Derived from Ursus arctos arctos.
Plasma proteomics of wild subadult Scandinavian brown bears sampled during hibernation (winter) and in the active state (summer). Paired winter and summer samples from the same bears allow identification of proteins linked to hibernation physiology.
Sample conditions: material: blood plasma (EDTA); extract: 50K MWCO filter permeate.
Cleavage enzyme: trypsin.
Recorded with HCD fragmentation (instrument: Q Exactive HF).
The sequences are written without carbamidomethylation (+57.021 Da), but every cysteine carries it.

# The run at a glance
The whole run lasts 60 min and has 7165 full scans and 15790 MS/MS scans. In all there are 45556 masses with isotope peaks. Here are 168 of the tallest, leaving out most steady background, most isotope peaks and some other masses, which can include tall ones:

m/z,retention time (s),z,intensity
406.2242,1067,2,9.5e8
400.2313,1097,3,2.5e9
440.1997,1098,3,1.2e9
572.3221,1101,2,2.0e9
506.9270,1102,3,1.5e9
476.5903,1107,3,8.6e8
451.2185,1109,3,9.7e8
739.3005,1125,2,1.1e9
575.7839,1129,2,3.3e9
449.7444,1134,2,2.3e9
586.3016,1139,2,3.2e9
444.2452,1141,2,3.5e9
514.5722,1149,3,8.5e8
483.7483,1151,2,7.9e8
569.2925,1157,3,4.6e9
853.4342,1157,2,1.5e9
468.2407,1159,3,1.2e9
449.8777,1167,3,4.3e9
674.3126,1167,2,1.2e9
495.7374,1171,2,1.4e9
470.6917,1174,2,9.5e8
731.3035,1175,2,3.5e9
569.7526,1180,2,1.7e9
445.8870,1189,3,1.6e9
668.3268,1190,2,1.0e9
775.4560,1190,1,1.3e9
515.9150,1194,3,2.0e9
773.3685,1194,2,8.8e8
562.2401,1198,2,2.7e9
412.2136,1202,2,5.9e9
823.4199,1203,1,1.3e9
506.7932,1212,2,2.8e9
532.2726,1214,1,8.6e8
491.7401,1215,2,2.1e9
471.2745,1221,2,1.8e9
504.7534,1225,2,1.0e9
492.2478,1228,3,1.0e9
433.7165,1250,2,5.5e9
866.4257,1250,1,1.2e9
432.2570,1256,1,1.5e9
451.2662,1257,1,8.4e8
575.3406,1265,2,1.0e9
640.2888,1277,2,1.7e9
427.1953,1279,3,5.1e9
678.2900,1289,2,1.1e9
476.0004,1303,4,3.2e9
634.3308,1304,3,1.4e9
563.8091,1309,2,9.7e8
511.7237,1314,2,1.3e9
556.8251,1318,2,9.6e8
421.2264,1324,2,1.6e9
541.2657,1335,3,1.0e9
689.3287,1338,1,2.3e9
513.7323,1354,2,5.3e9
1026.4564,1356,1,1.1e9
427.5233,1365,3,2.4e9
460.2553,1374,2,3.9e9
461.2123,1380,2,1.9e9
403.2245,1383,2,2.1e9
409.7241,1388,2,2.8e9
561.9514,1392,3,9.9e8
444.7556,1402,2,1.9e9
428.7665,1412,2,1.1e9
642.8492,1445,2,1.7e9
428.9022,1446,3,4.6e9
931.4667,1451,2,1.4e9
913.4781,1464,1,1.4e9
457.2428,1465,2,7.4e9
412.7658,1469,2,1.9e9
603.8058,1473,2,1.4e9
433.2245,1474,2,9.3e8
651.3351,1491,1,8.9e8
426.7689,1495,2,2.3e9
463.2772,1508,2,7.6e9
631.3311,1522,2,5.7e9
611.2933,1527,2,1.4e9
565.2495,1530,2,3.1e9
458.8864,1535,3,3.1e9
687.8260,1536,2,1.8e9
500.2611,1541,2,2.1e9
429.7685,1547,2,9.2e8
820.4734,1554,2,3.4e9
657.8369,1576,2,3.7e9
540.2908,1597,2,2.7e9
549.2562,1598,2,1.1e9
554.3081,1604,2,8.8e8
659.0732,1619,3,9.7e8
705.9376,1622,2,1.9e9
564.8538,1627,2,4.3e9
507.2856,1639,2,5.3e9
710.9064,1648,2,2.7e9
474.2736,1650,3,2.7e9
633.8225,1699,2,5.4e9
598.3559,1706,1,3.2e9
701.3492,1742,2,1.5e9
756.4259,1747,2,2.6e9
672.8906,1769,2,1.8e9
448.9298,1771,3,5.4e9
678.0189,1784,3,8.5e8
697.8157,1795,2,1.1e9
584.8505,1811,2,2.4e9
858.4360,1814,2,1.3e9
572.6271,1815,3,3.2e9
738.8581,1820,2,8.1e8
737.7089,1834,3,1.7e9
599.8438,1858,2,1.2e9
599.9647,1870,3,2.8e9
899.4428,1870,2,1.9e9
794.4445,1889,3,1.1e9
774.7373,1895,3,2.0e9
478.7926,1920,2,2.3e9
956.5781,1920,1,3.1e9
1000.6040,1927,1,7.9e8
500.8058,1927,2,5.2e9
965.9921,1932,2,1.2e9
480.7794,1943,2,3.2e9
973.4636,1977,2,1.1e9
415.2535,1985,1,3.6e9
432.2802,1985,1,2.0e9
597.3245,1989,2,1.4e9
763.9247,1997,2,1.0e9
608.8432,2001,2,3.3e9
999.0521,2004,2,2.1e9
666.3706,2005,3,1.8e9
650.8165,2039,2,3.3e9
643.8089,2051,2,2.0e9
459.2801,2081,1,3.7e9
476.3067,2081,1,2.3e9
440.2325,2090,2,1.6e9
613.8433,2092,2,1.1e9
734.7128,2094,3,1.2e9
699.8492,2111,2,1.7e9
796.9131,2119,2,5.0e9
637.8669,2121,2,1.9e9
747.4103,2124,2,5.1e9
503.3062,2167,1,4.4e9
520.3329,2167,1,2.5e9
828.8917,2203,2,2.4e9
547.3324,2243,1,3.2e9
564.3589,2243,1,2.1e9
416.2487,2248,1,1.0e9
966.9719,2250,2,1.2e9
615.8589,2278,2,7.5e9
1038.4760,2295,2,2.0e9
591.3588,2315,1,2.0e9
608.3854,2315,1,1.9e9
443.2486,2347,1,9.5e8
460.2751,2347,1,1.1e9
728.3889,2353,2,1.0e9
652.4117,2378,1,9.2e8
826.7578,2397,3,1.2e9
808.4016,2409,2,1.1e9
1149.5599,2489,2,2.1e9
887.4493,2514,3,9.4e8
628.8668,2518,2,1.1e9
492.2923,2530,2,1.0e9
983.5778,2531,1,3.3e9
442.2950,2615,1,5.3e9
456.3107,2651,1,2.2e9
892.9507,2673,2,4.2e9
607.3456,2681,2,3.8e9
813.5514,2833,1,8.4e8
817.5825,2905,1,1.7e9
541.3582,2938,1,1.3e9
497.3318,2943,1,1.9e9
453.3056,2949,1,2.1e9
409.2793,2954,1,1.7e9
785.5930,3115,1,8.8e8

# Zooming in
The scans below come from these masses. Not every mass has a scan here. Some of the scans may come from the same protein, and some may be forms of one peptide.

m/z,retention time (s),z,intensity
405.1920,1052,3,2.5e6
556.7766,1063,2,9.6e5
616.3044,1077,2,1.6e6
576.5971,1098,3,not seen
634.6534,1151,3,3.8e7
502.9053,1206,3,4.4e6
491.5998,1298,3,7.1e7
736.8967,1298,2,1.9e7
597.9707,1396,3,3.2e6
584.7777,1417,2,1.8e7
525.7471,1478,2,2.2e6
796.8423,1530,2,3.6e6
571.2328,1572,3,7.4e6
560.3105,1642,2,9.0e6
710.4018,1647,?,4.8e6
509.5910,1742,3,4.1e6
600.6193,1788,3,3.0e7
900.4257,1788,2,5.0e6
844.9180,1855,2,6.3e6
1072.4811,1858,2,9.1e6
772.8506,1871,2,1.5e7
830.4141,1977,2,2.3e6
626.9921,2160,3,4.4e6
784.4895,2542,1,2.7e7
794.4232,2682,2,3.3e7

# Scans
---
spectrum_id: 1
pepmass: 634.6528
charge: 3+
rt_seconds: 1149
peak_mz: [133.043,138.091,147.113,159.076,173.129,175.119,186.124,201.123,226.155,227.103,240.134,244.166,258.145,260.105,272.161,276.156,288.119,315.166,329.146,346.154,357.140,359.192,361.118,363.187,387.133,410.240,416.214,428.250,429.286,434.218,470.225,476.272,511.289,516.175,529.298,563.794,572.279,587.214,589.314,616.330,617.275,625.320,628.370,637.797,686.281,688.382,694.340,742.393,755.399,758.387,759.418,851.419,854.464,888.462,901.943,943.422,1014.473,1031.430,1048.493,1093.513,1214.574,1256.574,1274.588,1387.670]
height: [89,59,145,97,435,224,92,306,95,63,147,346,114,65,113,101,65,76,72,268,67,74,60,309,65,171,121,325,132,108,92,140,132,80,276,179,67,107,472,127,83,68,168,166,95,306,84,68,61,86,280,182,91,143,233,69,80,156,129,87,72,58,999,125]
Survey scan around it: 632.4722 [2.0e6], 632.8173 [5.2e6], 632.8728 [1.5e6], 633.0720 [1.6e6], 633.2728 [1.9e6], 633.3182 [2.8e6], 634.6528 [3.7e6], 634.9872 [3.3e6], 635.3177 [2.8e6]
Peptide call: VTGEKLPECEAVCGKPK
P(correct): 0.99
Alternative assignments: none
Ions assigned: {"133.04": "immonium C(cam)", "147.11": "y(1)", "159.08": "int(TG)", "173.13": "a(2)", "186.12": "int(GK)", "201.12": "b(2)", "226.16": "y(2)-18", "227.10": "int(PE)", "240.13": "b(3)-18", "244.17": "y(2)", "258.15": "b(3)", "260.11": "int(VC)", "288.12": "int(TGE)", "315.17": "int(GEK)", "346.15": "int(CGK)", "361.12": "int(CEA)", "387.13": "int(PEC)", "416.21": "int(TGEK)", "428.25": "int(GEKL)", "429.29": "y(4)", "516.18": "int(PECE)", "587.21": "int(PECEA)", "589.31": "y(5)", "628.37": "b(6)", "637.80": "y(11)^2+", "686.28": "int(PECEAV)", "688.38": "y(6)", "694.34": "y(12)^2+", "742.39": "y(7)-17", "758.39": "y(13)^2+", "759.42": "y(7)", "851.42": "y(15)^2+", "854.46": "b(8)", "888.46": "y(8)", "901.94": "y(16)^2+", "1048.49": "y(9)", "1214.57": "b(11)", "1256.57": "y(11)-18", "1274.59": "y(11)", "1387.67": "y(12)"}

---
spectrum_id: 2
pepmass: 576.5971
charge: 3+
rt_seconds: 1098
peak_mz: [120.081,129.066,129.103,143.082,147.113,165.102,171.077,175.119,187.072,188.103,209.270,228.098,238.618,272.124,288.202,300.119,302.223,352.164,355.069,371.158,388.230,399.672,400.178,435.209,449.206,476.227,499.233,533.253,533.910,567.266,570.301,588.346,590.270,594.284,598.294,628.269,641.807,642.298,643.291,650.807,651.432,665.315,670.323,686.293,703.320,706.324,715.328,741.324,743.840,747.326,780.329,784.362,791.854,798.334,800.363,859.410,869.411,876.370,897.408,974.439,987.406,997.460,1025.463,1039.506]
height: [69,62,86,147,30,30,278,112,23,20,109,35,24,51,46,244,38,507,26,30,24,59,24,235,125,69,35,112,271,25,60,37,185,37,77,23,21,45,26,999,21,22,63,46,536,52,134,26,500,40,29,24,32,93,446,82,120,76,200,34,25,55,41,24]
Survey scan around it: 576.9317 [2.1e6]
Peptide call: GAP(+15.99)GEP(+15.99)GRDGVP(+15.99)GGP(+15.99)GMR
P(correct): 0.65
Alternative assignments: GAP(+15.99)GEP(+15.99)GRDGVP(+15.99)GGPGM(+15.99)R (prob. 0.25)
The site of the modification is ambiguous.
Ions assigned, assuming the first: {"129.07": "b(2)", "143.08": "int(P(+15.99)G-28)", "171.08": "int(P(+15.99)G)", "175.12": "y(1)", "187.07": "int(GE)", "228.10": "int(P(+15.99)GG)", "238.62": "y(4)^2+", "272.12": "int(DGV)", "300.12": "int(P(+15.99)GE)", "352.16": "y(7)^2+", "371.16": "int(AP(+15.99)GE)", "476.23": "y(4)", "533.25": "y(5)", "533.91": "y(16)^3+", "590.27": "y(6)", "594.28": "y(12)^2+", "598.29": "int(P(+15.99)GRDGV)", "641.81": "y(13)-18^2+", "642.30": "y(13)-17^2+", "650.81": "y(13)^2+", "686.29": "y(7)-17", "703.32": "y(7)", "706.32": "y(14)-18^2+", "715.33": "y(14)^2+", "743.84": "y(15)^2+", "791.85": "y(16)-17^2+", "800.36": "y(16)^2+", "859.41": "y(9)", "974.44": "y(10)", "1025.46": "b(11)"}

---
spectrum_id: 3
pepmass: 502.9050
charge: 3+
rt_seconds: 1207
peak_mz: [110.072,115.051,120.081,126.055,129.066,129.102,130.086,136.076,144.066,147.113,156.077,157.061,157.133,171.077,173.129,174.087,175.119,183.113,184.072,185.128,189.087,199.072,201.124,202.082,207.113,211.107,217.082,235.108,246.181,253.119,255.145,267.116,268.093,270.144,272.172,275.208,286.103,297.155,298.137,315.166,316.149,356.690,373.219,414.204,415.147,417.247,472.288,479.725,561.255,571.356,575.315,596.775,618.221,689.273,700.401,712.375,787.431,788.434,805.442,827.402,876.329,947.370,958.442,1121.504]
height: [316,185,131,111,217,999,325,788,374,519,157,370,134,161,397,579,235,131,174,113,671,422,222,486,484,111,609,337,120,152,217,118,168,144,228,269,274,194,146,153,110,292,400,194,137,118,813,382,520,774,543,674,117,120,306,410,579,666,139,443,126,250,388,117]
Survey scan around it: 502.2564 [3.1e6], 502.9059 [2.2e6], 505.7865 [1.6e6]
Peptide call: NSIAYMDHASGNVK
P(correct): 0.99
Alternative assignments: none
Ions assigned: {"110.07": "immonium H", "129.10": "y(1)-18", "130.09": "y(1)-17", "136.08": "immonium Y", "147.11": "y(1)", "174.09": "a(2)", "184.07": "b(2)-18", "202.08": "b(2)", "246.18": "y(2)", "297.16": "b(3)-18", "298.14": "b(3)-17", "315.17": "b(3)", "356.69": "y(7)^2+", "414.20": "y(8)^2+", "417.25": "y(4)", "479.73": "y(9)^2+", "561.26": "y(10)^2+", "575.32": "y(6)", "596.78": "y(11)^2+", "712.38": "y(7)", "827.40": "y(8)", "958.44": "y(9)", "1121.50": "y(10)"}

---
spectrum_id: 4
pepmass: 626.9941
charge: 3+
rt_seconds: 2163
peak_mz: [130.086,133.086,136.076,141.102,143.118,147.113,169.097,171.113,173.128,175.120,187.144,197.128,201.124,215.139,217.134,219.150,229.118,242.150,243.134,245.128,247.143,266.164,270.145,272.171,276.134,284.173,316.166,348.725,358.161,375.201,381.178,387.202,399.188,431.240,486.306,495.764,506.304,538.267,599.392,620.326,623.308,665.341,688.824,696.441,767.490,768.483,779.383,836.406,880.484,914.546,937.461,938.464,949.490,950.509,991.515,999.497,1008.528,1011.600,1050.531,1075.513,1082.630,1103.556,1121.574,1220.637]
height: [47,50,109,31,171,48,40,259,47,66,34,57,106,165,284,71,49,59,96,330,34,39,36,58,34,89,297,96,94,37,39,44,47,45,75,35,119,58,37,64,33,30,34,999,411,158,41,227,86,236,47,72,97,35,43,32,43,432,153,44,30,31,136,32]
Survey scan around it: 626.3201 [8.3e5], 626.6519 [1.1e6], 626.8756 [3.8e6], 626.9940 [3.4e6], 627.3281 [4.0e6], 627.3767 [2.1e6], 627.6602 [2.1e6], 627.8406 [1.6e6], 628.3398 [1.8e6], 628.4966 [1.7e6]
Peptide call: IEDLSTVATLGNSFFHK
P(correct): 0.99
Alternative assignments: none
Ions assigned: {"130.09": "y(1)-17", "147.11": "y(1)", "215.14": "a(2)", "243.13": "b(2)", "266.16": "y(2)-18", "284.17": "y(2)", "358.16": "b(3)", "431.24": "y(3)", "665.34": "y(5)", "779.38": "y(6)", "836.41": "y(7)", "949.49": "y(8)", "1050.53": "y(9)", "1103.56": "y(10)-18", "1121.57": "y(10)", "1220.64": "y(11)"}

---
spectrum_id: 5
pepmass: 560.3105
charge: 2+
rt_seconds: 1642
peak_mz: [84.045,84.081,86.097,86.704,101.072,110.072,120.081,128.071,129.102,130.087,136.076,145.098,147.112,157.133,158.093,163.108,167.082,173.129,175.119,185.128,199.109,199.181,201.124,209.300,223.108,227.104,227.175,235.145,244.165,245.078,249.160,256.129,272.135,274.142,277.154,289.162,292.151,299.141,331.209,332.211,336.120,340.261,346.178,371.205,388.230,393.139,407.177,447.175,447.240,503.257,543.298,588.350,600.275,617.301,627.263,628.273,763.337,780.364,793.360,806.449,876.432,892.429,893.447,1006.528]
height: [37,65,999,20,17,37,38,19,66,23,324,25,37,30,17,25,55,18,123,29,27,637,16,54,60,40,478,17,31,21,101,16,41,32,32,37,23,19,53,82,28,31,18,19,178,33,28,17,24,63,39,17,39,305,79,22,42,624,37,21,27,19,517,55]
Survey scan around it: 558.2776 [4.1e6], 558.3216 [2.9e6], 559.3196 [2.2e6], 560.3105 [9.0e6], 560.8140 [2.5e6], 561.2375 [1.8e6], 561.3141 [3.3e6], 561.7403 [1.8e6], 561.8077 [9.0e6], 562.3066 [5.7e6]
Peptide call: LLIYNDVNR
P(correct): 0.75
Alternative assignments: something else (prob. 0.25)
Ions assigned: {"86.10": "immonium L/I", "136.08": "immonium Y", "158.09": "y(1)-17", "175.12": "y(1)", "199.18": "a(2)", "227.18": "b(2)", "249.16": "int(IY-28)", "272.14": "y(2)-17", "277.15": "int(IY)", "289.16": "y(2)", "340.26": "b(3)", "371.21": "y(3)-17", "388.23": "y(3)", "393.14": "int(YND)", "503.26": "y(4)", "600.28": "y(5)-17", "617.30": "y(5)", "763.34": "y(6)-17", "780.36": "y(6)", "893.45": "y(7)", "1006.53": "y(8)"}

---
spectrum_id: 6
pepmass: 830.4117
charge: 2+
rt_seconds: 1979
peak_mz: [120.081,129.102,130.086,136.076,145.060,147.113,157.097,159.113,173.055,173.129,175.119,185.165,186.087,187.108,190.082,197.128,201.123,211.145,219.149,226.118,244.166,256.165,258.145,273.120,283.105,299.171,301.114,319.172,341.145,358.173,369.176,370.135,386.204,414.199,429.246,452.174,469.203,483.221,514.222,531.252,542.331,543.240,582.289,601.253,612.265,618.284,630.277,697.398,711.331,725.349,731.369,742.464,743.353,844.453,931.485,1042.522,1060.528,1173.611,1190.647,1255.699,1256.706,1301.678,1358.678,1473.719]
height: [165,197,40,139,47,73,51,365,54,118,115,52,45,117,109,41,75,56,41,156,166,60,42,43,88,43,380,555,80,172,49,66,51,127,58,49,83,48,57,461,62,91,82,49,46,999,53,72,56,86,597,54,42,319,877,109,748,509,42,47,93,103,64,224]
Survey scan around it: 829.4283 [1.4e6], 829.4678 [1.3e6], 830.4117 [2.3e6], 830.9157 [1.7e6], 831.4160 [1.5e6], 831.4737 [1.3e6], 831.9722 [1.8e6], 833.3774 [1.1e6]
Peptide call: SVN(+0.98)GQLESLISPDGSR
P(correct): 0.95
Alternative assignments: none
Ions assigned: {"145.06": "int(GS)", "159.11": "a(2)", "173.06": "int(N(+0.98)G)", "173.13": "int(SL-28)", "175.12": "y(1)", "186.09": "int(GQ)", "187.11": "b(2)", "201.12": "int(SL)", "299.17": "int(GQL)", "301.11": "int(N(+0.98)GQ)", "319.17": "y(3)", "341.15": "b(4)-18", "414.20": "int(N(+0.98)GQL)", "469.20": "b(5)-18", "514.22": "y(5)-17", "531.25": "y(5)", "582.29": "b(6)-18", "601.25": "y(6)-17", "618.28": "y(6)", "711.33": "b(7)-18", "731.37": "y(7)", "844.45": "y(8)", "931.49": "y(9)", "1060.53": "y(10)", "1173.61": "y(11)", "1301.68": "y(12)", "1473.72": "y(14)"}

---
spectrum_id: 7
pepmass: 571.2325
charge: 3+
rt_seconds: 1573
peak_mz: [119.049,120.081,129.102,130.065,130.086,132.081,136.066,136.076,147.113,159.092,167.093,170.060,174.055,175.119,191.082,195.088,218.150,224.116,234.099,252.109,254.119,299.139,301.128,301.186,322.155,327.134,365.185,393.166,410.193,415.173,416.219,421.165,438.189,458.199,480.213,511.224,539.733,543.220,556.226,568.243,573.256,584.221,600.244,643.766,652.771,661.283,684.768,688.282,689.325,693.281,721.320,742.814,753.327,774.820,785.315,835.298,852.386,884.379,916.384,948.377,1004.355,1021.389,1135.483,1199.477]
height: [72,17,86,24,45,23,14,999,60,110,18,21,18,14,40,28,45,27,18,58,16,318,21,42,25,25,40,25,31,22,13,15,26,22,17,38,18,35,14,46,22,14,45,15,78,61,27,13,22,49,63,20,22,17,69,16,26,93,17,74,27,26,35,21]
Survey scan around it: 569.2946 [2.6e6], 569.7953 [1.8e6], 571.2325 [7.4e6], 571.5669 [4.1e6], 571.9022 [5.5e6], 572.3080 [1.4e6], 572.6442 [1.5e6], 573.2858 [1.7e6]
Peptide call: YYWGGHYSW(+31.99)DM(+15.99)AK
P(correct): 0.85
Alternative assignments: something else (prob. 0.15)
Ions assigned: {"129.10": "y(1)-18", "130.09": "y(1)-17", "136.08": "immonium Y", "147.11": "y(1)", "159.09": "immonium W", "167.09": "int(GH-28)", "195.09": "int(GH)", "218.15": "y(2)", "252.11": "int(GGH)", "299.14": "a(2)", "301.13": "int(HY)", "301.19": "y(3)-64", "327.13": "b(2)", "365.19": "y(3)", "415.17": "int(GGHY)", "438.19": "int(WGGH)", "480.21": "y(4)", "511.22": "y(8)-64^2+", "543.22": "y(8)^2+", "568.24": "y(10)-64^2+", "600.24": "y(10)^2+", "661.28": "y(11)-64^2+", "684.77": "y(11)-17^2+", "693.28": "y(11)^2+", "721.32": "y(6)-64", "742.81": "y(12)-64^2+", "774.82": "y(12)^2+", "785.32": "y(6)", "884.38": "y(7)-64", "948.38": "y(7)", "1135.48": "y(10)-64", "1199.48": "y(10)"}

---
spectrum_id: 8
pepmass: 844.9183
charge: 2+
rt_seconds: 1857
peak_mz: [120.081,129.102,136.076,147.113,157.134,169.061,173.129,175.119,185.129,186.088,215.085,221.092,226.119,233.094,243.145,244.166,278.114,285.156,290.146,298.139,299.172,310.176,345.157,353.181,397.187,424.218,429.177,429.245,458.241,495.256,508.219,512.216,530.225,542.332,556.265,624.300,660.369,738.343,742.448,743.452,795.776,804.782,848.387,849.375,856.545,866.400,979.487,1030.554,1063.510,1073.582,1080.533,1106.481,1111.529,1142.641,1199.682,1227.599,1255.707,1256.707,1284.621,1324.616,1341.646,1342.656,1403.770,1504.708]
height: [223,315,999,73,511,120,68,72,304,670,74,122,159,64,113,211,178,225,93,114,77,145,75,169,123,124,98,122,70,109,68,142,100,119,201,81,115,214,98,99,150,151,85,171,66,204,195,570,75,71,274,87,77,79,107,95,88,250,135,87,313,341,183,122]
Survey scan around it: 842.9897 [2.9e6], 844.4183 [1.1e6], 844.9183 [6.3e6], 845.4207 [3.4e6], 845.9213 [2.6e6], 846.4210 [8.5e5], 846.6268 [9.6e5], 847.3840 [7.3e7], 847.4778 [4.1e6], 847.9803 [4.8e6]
Peptide call: ALYGGFTIQNEANKY
P(correct): 0.99
Alternative assignments: none
Ions assigned: {"120.08": "immonium F", "136.08": "immonium Y", "157.13": "a(2)", "185.13": "b(2)", "186.09": "int(AN)", "221.09": "int(YG)", "243.15": "int(NK)", "278.11": "int(YGG)", "310.18": "y(2)", "424.22": "y(3)", "495.26": "y(4)", "624.30": "y(5)", "738.34": "y(6)", "848.39": "y(7)-18", "849.38": "y(7)-17", "866.40": "y(7)", "979.49": "y(8)", "1063.51": "y(9)-17", "1080.53": "y(9)", "1227.60": "y(10)", "1284.62": "y(11)", "1324.62": "y(12)-17", "1341.65": "y(12)", "1342.66": "y(12) iso1", "1504.71": "y(13)"}

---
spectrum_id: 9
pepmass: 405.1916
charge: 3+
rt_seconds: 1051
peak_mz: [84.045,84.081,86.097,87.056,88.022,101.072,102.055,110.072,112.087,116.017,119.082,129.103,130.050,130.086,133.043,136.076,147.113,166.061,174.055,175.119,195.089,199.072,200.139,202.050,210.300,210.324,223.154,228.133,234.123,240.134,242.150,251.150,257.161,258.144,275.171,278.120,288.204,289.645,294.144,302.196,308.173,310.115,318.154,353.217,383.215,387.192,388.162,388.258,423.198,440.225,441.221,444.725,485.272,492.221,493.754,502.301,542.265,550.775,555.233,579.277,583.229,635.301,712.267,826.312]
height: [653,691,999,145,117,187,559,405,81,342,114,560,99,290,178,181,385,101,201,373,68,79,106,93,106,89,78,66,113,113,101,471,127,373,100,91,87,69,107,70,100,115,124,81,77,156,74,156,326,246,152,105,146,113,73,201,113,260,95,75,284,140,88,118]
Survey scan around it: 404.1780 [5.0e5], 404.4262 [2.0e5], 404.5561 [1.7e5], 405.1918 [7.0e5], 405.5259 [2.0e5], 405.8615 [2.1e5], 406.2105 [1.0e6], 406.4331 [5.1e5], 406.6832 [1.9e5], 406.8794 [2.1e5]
Peptide call: LHGDCENLQK
P(correct): 0.99
Alternative assignments: none
Ions assigned: {"84.05": "immonium E-18", "84.08": "immonium K-17", "86.10": "immonium L/I", "87.06": "immonium N", "101.07": "immonium Q", "102.06": "immonium E", "110.07": "immonium H", "129.10": "y(1)-18", "130.09": "y(1)-17", "133.04": "immonium C(cam)", "147.11": "y(1)", "223.15": "a(2)", "251.15": "b(2)", "257.16": "y(2)-18", "258.14": "y(2)-17", "275.17": "y(2)", "308.17": "b(3)", "310.12": "int(HGD)", "388.26": "y(3)", "423.20": "b(4)", "485.27": "y(4)-17", "502.30": "y(4)", "555.23": "a(5)", "583.23": "b(5)", "712.27": "b(6)", "826.31": "b(7)"}

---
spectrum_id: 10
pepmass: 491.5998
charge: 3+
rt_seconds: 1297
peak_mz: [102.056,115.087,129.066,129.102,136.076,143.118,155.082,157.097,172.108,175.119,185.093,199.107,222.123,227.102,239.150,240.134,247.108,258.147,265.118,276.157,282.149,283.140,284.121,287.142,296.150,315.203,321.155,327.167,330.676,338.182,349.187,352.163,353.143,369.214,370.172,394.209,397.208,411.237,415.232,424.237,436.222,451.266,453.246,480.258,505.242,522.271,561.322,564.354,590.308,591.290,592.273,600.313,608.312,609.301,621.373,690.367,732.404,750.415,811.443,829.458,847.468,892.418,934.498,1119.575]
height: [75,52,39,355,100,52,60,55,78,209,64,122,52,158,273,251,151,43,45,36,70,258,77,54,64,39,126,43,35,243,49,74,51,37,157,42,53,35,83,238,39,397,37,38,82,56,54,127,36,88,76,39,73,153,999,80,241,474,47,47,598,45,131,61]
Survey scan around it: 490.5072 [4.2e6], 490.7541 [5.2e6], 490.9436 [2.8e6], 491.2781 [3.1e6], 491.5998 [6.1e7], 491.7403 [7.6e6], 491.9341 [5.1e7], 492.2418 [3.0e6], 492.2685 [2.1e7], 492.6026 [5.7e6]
Peptide call: QKPGQSPEGLIYR
P(correct): 0.99
Alternative assignments: none
Ions assigned: {"102.06": "immonium E", "136.08": "immonium Y", "155.08": "int(PG)", "157.10": "int(SP-28)", "175.12": "y(1)", "185.09": "int(SP)", "199.11": "int(PE-28)", "227.10": "int(PE)", "239.15": "b(2)-18", "240.13": "b(2)-17", "283.14": "int(PGQ)", "321.16": "y(2)-17", "338.18": "y(2)", "370.17": "int(PGQS)", "394.21": "b(4)-17", "397.21": "int(PEGL)", "411.24": "b(4)", "415.23": "y(7)-18^2+", "424.24": "y(7)^2+", "451.27": "y(3)", "522.27": "b(5)-17", "564.35": "y(4)", "600.31": "y(11)-17^2+", "608.31": "b(6)-18", "609.30": "b(6)-17", "621.37": "y(5)", "732.40": "y(6)-18", "750.42": "y(6)", "829.46": "y(7)-18", "847.47": "y(7)", "892.42": "b(9)-17", "934.50": "y(8)", "1119.58": "y(10)"}

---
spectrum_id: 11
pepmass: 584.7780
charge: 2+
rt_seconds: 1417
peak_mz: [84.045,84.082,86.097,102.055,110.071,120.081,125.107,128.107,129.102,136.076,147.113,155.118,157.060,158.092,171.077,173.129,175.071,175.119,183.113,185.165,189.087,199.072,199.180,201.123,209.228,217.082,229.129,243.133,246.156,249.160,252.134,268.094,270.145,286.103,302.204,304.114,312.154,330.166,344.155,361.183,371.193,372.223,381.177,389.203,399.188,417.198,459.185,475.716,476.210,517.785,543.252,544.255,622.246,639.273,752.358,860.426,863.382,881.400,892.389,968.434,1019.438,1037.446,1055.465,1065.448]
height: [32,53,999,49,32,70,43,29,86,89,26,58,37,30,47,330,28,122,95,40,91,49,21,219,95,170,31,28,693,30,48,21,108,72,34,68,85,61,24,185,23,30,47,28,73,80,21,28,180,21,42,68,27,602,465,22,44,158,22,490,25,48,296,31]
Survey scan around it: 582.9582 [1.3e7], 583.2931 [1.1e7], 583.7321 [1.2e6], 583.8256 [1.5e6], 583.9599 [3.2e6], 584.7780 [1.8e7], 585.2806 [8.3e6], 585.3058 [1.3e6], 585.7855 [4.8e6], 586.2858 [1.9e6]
Peptide call: LSSELYDDAR
P(correct): 0.99
Alternative assignments: none
Ions assigned: {"84.05": "immonium E-18", "86.10": "immonium L/I", "102.06": "immonium E", "136.08": "immonium Y", "157.06": "int(SS-18)", "158.09": "y(1)-17", "173.13": "a(2)", "175.07": "int(SS)", "175.12": "y(1)", "183.11": "b(2)-18", "189.09": "int(SE-28)", "199.07": "int(SE-18)", "201.12": "b(2)", "217.08": "int(SE)", "229.13": "y(2)-17", "243.13": "int(EL)", "246.16": "y(2)", "270.15": "b(3)-18", "286.10": "int(SSE-18)", "304.11": "int(SSE)", "312.15": "int(SEL-18)", "330.17": "int(SEL)", "344.16": "y(3)-17", "361.18": "y(3)", "389.20": "a(4)", "399.19": "b(4)-18", "417.20": "b(4)", "459.19": "y(4)-17", "475.72": "y(8)-18^2+", "476.21": "y(4)", "622.25": "y(5)-17", "639.27": "y(5)", "752.36": "y(6)", "863.38": "y(7)-18", "881.40": "y(7)", "968.43": "y(8)", "1037.45": "y(9)-18", "1055.47": "y(9)"}

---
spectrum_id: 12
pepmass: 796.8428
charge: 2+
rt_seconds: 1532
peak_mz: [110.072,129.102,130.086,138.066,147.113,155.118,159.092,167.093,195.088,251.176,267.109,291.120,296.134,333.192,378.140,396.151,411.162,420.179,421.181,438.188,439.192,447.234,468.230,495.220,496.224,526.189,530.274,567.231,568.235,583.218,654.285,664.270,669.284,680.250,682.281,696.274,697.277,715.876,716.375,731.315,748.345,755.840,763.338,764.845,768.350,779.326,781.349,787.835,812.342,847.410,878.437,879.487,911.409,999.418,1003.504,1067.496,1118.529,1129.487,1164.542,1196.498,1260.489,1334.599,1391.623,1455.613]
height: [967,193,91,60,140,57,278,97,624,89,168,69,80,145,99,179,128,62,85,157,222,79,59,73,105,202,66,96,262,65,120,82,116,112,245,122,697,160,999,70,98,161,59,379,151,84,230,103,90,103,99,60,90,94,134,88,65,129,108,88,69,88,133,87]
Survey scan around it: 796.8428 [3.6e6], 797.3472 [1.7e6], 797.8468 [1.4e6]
Peptide call: HGTDDGVVW(+31.99)M(+15.99)NWK
P(correct): 0.90
Alternative assignments: none
Ions assigned: {"110.07": "immonium H", "129.10": "y(1)-18", "130.09": "y(1)-17", "147.11": "y(1)", "159.09": "immonium W", "167.09": "a(2)", "195.09": "b(2)", "296.13": "b(3)", "333.19": "y(2)", "411.16": "b(4)", "447.23": "y(3)", "526.19": "b(5)", "530.27": "y(4)-64", "583.22": "b(6)", "654.29": "a(7)", "664.27": "b(7)-18", "682.28": "b(7)", "748.35": "y(5)-64", "763.34": "b(8)-18", "764.85": "precursor-64^2+", "781.35": "b(8)", "787.84": "precursor-18^2+", "812.34": "y(5)", "847.41": "y(6)-64", "911.41": "y(6)", "999.42": "b(9)", "1003.50": "y(8)-64", "1067.50": "y(8)", "1118.53": "y(9)-64", "1196.50": "b(11)-64", "1260.49": "b(11)", "1334.60": "y(11)-64", "1391.62": "y(12)-64", "1455.61": "y(12)"}

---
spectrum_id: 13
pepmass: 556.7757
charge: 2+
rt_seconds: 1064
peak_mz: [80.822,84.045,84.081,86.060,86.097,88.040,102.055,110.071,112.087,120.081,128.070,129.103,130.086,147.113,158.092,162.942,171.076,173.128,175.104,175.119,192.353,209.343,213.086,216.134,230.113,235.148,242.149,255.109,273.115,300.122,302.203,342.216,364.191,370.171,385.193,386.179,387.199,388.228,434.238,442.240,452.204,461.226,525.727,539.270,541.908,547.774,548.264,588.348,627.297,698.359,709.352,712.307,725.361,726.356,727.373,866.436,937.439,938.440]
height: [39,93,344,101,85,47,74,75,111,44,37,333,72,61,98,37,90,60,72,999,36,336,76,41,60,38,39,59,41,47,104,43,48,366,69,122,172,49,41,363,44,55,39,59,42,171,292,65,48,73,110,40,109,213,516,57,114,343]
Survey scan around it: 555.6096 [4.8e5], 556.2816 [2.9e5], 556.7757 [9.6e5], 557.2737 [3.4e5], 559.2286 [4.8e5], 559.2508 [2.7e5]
Peptide call: none found

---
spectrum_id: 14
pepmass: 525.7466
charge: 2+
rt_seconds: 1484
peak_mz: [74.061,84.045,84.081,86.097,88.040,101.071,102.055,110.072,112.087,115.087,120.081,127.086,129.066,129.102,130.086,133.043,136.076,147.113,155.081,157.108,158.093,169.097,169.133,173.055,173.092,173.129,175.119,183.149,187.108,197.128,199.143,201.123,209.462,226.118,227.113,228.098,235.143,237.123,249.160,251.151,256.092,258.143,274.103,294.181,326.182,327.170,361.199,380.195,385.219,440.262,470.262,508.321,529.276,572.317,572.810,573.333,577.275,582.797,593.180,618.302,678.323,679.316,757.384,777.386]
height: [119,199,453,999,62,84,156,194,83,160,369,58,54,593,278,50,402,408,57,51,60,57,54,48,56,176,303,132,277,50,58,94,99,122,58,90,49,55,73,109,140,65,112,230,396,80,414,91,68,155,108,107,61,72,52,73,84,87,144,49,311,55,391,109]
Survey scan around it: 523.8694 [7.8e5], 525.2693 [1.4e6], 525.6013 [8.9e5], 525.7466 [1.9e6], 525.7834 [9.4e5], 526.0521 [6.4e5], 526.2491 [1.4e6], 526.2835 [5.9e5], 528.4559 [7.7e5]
Peptide call: DGTVTTDWR
P(correct): 0.90
Alternative assignments: none
Ions assigned: {"74.06": "immonium T", "88.04": "a(1)", "112.09": "immonium R-17", "157.11": "y(1)-18", "158.09": "y(1)-17", "173.06": "b(2)", "175.12": "y(1)", "256.09": "b(3)-18", "274.10": "b(3)", "361.20": "y(2)", "380.20": "y(6)-18^2+", "577.28": "y(4)", "678.32": "y(5)", "777.39": "y(6)"}

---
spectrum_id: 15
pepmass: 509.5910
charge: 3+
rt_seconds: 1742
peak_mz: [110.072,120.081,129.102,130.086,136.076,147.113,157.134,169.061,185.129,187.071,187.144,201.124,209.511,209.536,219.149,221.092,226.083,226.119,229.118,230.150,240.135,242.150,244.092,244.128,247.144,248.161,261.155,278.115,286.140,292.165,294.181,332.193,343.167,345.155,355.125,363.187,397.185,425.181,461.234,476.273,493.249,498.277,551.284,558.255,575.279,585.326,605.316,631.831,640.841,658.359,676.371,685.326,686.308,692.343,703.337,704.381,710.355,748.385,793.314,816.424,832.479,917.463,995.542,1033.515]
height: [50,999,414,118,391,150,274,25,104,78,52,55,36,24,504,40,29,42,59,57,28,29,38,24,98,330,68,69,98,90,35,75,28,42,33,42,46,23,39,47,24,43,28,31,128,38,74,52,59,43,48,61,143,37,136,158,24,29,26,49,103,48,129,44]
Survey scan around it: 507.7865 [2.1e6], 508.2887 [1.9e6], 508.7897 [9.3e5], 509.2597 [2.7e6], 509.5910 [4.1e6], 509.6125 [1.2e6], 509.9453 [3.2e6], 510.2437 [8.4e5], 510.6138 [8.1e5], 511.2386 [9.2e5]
Peptide call: ALYGGFTIQNEANK isolated at M+1
P(correct): 0.90
Alternative assignments: none
Ions assigned: {"120.08": "immonium F", "129.10": "y(1)-18", "130.09": "y(1)-17", "136.08": "immonium Y", "147.11": "y(1)", "157.13": "a(2)", "185.13": "b(2)", "221.09": "int(YG)", "226.08": "int(NE-18)", "242.15": "int(IQ)", "244.09": "int(NE)", "244.13": "y(2)-17", "261.16": "y(2)", "278.12": "int(YGG)", "332.19": "y(3)", "343.17": "y(6)-18^2+", "425.18": "int(YGGF)", "461.23": "y(4)", "558.26": "y(5)-17", "575.28": "y(5)", "685.33": "y(6)-18", "686.31": "y(6)-17", "692.34": "b(7)-18", "703.34": "y(6)", "710.36": "b(7)", "816.42": "y(7)", "917.46": "y(8)"}

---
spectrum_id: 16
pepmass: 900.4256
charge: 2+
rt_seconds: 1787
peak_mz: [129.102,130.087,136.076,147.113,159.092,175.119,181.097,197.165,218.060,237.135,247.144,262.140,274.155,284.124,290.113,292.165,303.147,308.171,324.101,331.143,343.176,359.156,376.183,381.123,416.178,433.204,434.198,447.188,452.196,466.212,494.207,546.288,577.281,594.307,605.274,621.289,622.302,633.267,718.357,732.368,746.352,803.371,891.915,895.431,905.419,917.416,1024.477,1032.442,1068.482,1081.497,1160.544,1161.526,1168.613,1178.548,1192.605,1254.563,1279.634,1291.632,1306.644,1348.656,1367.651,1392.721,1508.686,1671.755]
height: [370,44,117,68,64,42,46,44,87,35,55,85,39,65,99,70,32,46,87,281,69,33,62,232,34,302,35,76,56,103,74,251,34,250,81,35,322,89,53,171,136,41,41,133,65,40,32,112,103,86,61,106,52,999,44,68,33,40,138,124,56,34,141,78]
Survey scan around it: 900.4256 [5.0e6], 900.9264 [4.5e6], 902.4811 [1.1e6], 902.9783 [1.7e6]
Peptide call: KYCGLPGEYWLGNDK
P(correct): 0.99
Alternative assignments: none
Ions assigned: {"129.10": "y(1)-18", "130.09": "y(1)-17", "136.08": "immonium Y", "147.11": "y(1)", "159.09": "immonium W", "218.06": "int(CG)", "262.14": "y(2)", "274.16": "b(2)-18", "284.12": "int(PGE)", "292.17": "b(2)", "324.10": "int(YC)", "331.14": "int(CGL)", "359.16": "y(3)-17", "376.18": "y(3)", "381.12": "int(YCG)", "416.18": "y(4)-17", "433.20": "y(4)", "447.19": "int(PGEY)", "452.20": "b(3)", "494.21": "int(YCGL)", "546.29": "y(5)", "594.31": "a(5)", "605.27": "b(5)-17", "622.30": "b(5)", "633.27": "int(PGEYW)", "732.37": "y(6)", "746.35": "int(PGEYWL)", "891.92": "precursor-17^2+", "895.43": "y(7)", "905.42": "b(8)", "1024.48": "y(8)", "1068.48": "b(9)", "1081.50": "y(9)", "1160.54": "y(10)-18", "1161.53": "y(10)-17", "1178.55": "y(10)", "1254.56": "b(10)", "1291.63": "y(11)", "1348.66": "y(12)", "1367.65": "b(11)", "1508.69": "y(13)", "1671.76": "y(14)"}

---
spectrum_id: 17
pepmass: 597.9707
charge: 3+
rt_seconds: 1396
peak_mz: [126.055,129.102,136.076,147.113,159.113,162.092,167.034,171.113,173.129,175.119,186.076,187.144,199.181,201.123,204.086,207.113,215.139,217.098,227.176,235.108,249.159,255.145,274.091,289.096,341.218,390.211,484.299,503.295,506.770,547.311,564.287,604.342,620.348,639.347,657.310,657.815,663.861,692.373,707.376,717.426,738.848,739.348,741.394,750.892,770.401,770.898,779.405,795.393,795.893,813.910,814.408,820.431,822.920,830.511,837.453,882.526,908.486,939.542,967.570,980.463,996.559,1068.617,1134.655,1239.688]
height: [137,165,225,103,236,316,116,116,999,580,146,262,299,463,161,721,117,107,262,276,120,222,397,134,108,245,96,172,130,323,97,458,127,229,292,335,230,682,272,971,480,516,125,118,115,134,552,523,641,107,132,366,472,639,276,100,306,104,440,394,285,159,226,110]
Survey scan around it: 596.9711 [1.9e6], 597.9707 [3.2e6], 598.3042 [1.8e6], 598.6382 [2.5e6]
Peptide call: FSGSSSGNTHLLTISGAR
P(correct): 0.75
Alternative assignments: something else (prob. 0.25)
Ions assigned: {"175.12": "y(1)", "207.11": "a(2)", "217.10": "b(2)-18", "235.11": "b(2)", "390.21": "y(4)", "503.30": "y(5)", "604.34": "y(6)", "620.35": "y(12)^2+", "663.86": "y(13)^2+", "707.38": "y(14)^2+", "717.43": "y(7)", "750.89": "y(15)^2+", "770.40": "y(16)-18^2+", "770.90": "y(16)-17^2+", "779.41": "y(16)^2+", "813.91": "y(17)-18^2+", "814.41": "y(17)-17^2+", "822.92": "y(17)^2+", "830.51": "y(8)", "967.57": "y(9)", "1068.62": "y(10)", "1239.69": "y(12)"}

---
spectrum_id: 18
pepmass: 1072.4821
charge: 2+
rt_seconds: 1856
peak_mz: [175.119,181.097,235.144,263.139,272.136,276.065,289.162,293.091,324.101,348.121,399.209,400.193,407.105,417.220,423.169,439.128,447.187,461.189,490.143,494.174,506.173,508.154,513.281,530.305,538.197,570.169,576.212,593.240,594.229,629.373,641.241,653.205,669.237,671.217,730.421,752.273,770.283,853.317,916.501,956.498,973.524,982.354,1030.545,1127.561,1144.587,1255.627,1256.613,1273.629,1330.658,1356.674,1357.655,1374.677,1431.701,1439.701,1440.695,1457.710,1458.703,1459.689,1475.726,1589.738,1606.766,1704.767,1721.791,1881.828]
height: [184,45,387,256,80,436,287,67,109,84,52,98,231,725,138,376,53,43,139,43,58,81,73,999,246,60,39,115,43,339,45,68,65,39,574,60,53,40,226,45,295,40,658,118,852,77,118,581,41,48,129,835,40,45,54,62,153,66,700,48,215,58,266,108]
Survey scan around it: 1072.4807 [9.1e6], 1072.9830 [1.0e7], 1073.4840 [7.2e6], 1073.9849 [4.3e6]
Peptide call: VYCDMTTENGGWTVIQNR
P(correct): 0.99
Alternative assignments: none
Ions assigned: {"175.12": "y(1)", "235.14": "a(2)", "263.14": "b(2)", "272.14": "y(2)-17", "276.07": "int(CD)", "289.16": "y(2)", "324.10": "int(YC)", "348.12": "int(DMT)", "399.21": "y(3)-18", "400.19": "y(3)-17", "407.11": "int(CDM)", "417.22": "y(3)", "423.17": "b(3)", "439.13": "int(YCD)", "508.15": "int(CDMT)", "513.28": "y(4)-17", "530.31": "y(4)", "538.20": "b(4)", "570.17": "int(YCDM)", "629.37": "y(5)", "641.24": "a(5)", "669.24": "b(5)", "730.42": "y(6)", "752.27": "b(6)-18", "770.28": "b(6)", "853.32": "b(7)-18", "916.50": "y(7)", "956.50": "y(8)-17", "973.52": "y(8)", "1030.55": "y(9)", "1127.56": "y(10)-17", "1144.59": "y(10)", "1255.63": "y(11)-18", "1256.61": "y(11)-17", "1273.63": "y(11)", "1356.67": "y(12)-18", "1357.66": "y(12)-17", "1374.68": "y(12)", "1457.71": "y(13)-18", "1458.70": "y(13)-17", "1475.73": "y(13)", "1589.74": "y(14)-17", "1606.77": "y(14)", "1704.77": "y(15)-17", "1721.79": "y(15)", "1881.83": "y(16)"}

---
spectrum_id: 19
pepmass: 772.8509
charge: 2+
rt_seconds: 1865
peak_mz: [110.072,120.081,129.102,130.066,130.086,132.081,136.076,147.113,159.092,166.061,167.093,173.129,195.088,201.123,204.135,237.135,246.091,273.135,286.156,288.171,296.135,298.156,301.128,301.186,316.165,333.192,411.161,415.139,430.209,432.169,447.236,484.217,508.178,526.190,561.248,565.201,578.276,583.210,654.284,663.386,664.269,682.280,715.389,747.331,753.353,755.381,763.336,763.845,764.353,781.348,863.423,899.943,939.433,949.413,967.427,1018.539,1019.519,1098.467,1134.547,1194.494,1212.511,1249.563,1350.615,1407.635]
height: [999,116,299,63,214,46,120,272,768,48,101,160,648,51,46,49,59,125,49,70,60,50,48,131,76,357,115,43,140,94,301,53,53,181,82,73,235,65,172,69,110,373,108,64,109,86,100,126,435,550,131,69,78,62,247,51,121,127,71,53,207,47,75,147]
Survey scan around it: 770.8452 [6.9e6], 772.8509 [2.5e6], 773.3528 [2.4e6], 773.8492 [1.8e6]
Against scan 12, the neutral mass is about 47.98 Da lighter. Recurring here: that scan's b(4), b(5), b(6), b(7), b(8), y(1), y(2) and y(3). Moved by the same mass: that scan's b(11) to 1212.51, y(5) to 764.35, y(6) to 863.42, y(8) to 1019.52, y(12) to 1407.64.
Peptide call: HGTDDGVVWMNWK
P(correct): 0.99
Alternative assignments: none
Ions assigned: {"110.07": "immonium H", "129.10": "y(1)-18", "130.09": "y(1)-17", "147.11": "y(1)", "159.09": "immonium W", "167.09": "a(2)", "195.09": "b(2)", "246.09": "int(MN)", "273.14": "int(NW-28)", "286.16": "int(VW)", "296.14": "b(3)", "301.13": "int(NW)", "316.17": "y(2)-17", "333.19": "y(2)", "411.16": "b(4)", "430.21": "y(3)-17", "432.17": "int(WMN)", "447.24": "y(3)", "484.22": "b(9)^2+", "508.18": "b(5)-18", "526.19": "b(5)", "561.25": "y(4)-17", "565.20": "b(6)-18", "578.28": "y(4)", "583.21": "b(6)", "654.28": "a(7)", "664.27": "b(7)-18", "682.28": "b(7)", "747.33": "y(5)-17", "753.35": "a(8)", "763.34": "b(8)-18", "763.85": "precursor-18^2+", "764.35": "y(5)", "781.35": "b(8)", "863.42": "y(6)", "939.43": "a(9)", "949.41": "b(9)-18", "967.43": "b(9)", "1019.52": "y(8)", "1098.47": "b(10)", "1134.55": "y(9)", "1194.49": "b(11)-18", "1212.51": "b(11)", "1249.56": "y(10)", "1350.62": "y(11)", "1407.64": "y(12)"}

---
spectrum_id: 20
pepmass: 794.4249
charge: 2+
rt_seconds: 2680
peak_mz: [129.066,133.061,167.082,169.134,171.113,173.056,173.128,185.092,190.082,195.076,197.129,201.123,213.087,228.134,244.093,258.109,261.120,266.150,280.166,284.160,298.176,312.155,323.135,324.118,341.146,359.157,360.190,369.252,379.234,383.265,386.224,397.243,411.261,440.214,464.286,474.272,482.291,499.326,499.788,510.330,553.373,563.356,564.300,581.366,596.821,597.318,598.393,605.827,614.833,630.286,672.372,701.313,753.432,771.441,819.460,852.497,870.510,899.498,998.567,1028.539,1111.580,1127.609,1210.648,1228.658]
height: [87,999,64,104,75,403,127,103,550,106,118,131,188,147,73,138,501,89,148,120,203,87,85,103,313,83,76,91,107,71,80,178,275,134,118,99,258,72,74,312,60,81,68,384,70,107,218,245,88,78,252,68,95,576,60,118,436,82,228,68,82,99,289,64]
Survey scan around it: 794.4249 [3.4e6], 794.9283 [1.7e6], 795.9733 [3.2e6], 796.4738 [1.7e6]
Peptide call: VPSILAW(+3.99)VQETVAGN
P(correct): 0.90
Alternative assignments: none
Ions assigned: {"129.07": "int(AG)", "133.06": "y(1)", "167.08": "int(PS-18)", "169.13": "a(2)", "171.11": "int(VA)", "173.06": "y(2)-17", "173.13": "int(SI-28)", "185.09": "int(PS)", "190.08": "y(2)", "197.13": "b(2)", "201.12": "int(SI)", "228.13": "int(VQ)", "244.09": "y(3)-17", "258.11": "int(QE)", "261.12": "y(3)", "266.15": "b(3)-18", "280.17": "int(PSI-18)", "284.16": "b(3)", "298.18": "int(PSI)", "341.15": "int(QET-18)", "359.16": "int(QET)", "360.19": "y(4)", "369.25": "a(4)", "379.23": "b(4)-18", "397.24": "b(4)", "411.26": "int(PSIL)", "474.27": "int(LAW(+3.99)V)", "510.33": "b(5)", "553.37": "a(6)", "563.36": "b(6)-18", "581.37": "b(6)", "672.37": "int(PSILAW(+3.99))", "701.31": "y(7)-17", "753.43": "b(7)-18", "771.44": "b(7)", "852.50": "b(8)-18", "870.51": "b(8)", "998.57": "b(9)", "1127.61": "b(10)", "1210.65": "b(11)-18", "1228.66": "b(11)"}

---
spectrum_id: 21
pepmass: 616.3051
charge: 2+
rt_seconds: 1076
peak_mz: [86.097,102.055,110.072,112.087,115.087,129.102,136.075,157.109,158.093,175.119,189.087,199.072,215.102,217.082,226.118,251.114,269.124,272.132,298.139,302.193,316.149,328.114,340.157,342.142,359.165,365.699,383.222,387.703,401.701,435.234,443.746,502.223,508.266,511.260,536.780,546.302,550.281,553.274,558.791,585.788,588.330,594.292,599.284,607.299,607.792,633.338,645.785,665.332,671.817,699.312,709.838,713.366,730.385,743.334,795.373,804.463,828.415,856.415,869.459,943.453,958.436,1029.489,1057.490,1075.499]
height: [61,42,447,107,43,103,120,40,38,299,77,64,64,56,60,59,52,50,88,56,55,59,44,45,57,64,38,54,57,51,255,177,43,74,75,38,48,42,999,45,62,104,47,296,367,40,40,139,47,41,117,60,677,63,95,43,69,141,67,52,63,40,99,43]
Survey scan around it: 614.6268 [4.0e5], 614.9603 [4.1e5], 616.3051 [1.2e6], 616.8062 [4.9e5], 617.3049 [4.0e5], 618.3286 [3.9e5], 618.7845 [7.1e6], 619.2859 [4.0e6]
Peptide call: DTERPSGISNR
P(correct): 0.75
Alternative assignments: something else (prob. 0.25)
Ions assigned: {"86.10": "immonium L/I", "102.06": "immonium E", "112.09": "immonium R-17", "157.11": "y(1)-18", "158.09": "y(1)-17", "175.12": "y(1)", "189.09": "a(2)", "199.07": "b(2)-18", "217.08": "b(2)", "272.13": "y(2)-17", "328.11": "b(3)-18", "359.17": "y(3)-17", "365.70": "y(7)^2+", "435.23": "y(8)-17^2+", "443.75": "y(8)^2+", "502.22": "b(4)", "508.27": "y(9)^2+", "546.30": "y(5)", "550.28": "y(10)-17^2+", "558.79": "y(10)^2+", "599.28": "b(5)", "607.30": "precursor-18^2+", "607.79": "precursor-17^2+", "633.34": "y(6)", "713.37": "y(7)-17", "730.39": "y(7)", "743.33": "b(7)", "856.42": "b(8)", "869.46": "y(8)-17", "943.45": "b(9)", "1057.49": "b(10)"}

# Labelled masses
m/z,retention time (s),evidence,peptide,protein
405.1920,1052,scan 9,LHGDCENLQK,VWF
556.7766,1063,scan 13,unlabelled,-
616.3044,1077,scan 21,DTERPSGISNR (uncertain),-
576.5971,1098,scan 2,GAP(+15.99)GEP(+15.99)GRDGVP(+15.99)GGP(+15.99)GMR (site uncertain),COL3A1
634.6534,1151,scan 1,VTGEKLPECEAVCGKPK,Haptoglobin (A0A452S2W8)
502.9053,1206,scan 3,NSIAYMDHASGNVK,COL3A1
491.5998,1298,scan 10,QKPGQSPEGLIYR,Ig-like domain-containing protein (A0A452TSB7)
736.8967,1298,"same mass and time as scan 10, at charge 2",QKPGQSPEGLIYR,Ig-like domain-containing protein (A0A452TSB7)
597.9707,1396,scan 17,FSGSSSGNTHLLTISGAR (uncertain),-
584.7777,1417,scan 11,LSSELYDDAR,C8A
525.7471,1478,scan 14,DGTVTTDWR,VWF
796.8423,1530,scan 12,HGTDDGVVW(+31.99)M(+15.99)NWK,FGB
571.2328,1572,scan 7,YYWGGHYSW(+31.99)DM(+15.99)AK,FGB
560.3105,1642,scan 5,LLIYNDVNR (uncertain),-
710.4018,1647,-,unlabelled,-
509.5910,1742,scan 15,ALYGGFTIQNEANK isolated at M+1,FGB
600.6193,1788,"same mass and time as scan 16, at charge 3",KYCGLPGEYWLGNDK,FGB
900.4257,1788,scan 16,KYCGLPGEYWLGNDK,FGB
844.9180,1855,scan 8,ALYGGFTIQNEANKY,FGB
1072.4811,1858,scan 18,VYCDMTTENGGWTVIQNR,FGB
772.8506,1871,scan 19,HGTDDGVVWMNWK,FGB
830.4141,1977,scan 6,SVN(+0.98)GQLESLISPDGSR,COL3A1
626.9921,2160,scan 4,IEDLSTVATLGNSFFHK,VWF
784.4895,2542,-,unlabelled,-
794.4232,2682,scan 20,VPSILAW(+3.99)VQETVAGN,Haptoglobin (A0A452S2W8)

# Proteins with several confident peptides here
- Scans 1 and 20: 2 peptides of Haptoglobin (A0A452S2W8, Ursus americanus). These scans cover residues 77-93 and 332-346 of its 346 residues.
- Scans 2, 3 and 6: 3 peptides of Collagen alpha-1(III) chain (COL3A1, A0A8M1GT95, Ursus maritimus). These scans cover residues 519-536, 1240-1255 and 1374-1387 of its 1466 residues.
- Scans 4, 9 and 14: 3 peptides of von Willebrand factor (VWF, A0A452SAP8, Ursus americanus). These scans cover residues 540-549, 1840-1856 and 2086-2094 of its 2799 residues.
- Scans 7, 8, 12, 15, 16, 18 and 19: 6 peptides of Fibrinogen beta chain (FGB, A0A8M1FDK5, Ursus maritimus). These scans cover residues 349-366, 395-409, 435-449 and 527-552 of its 572 residues.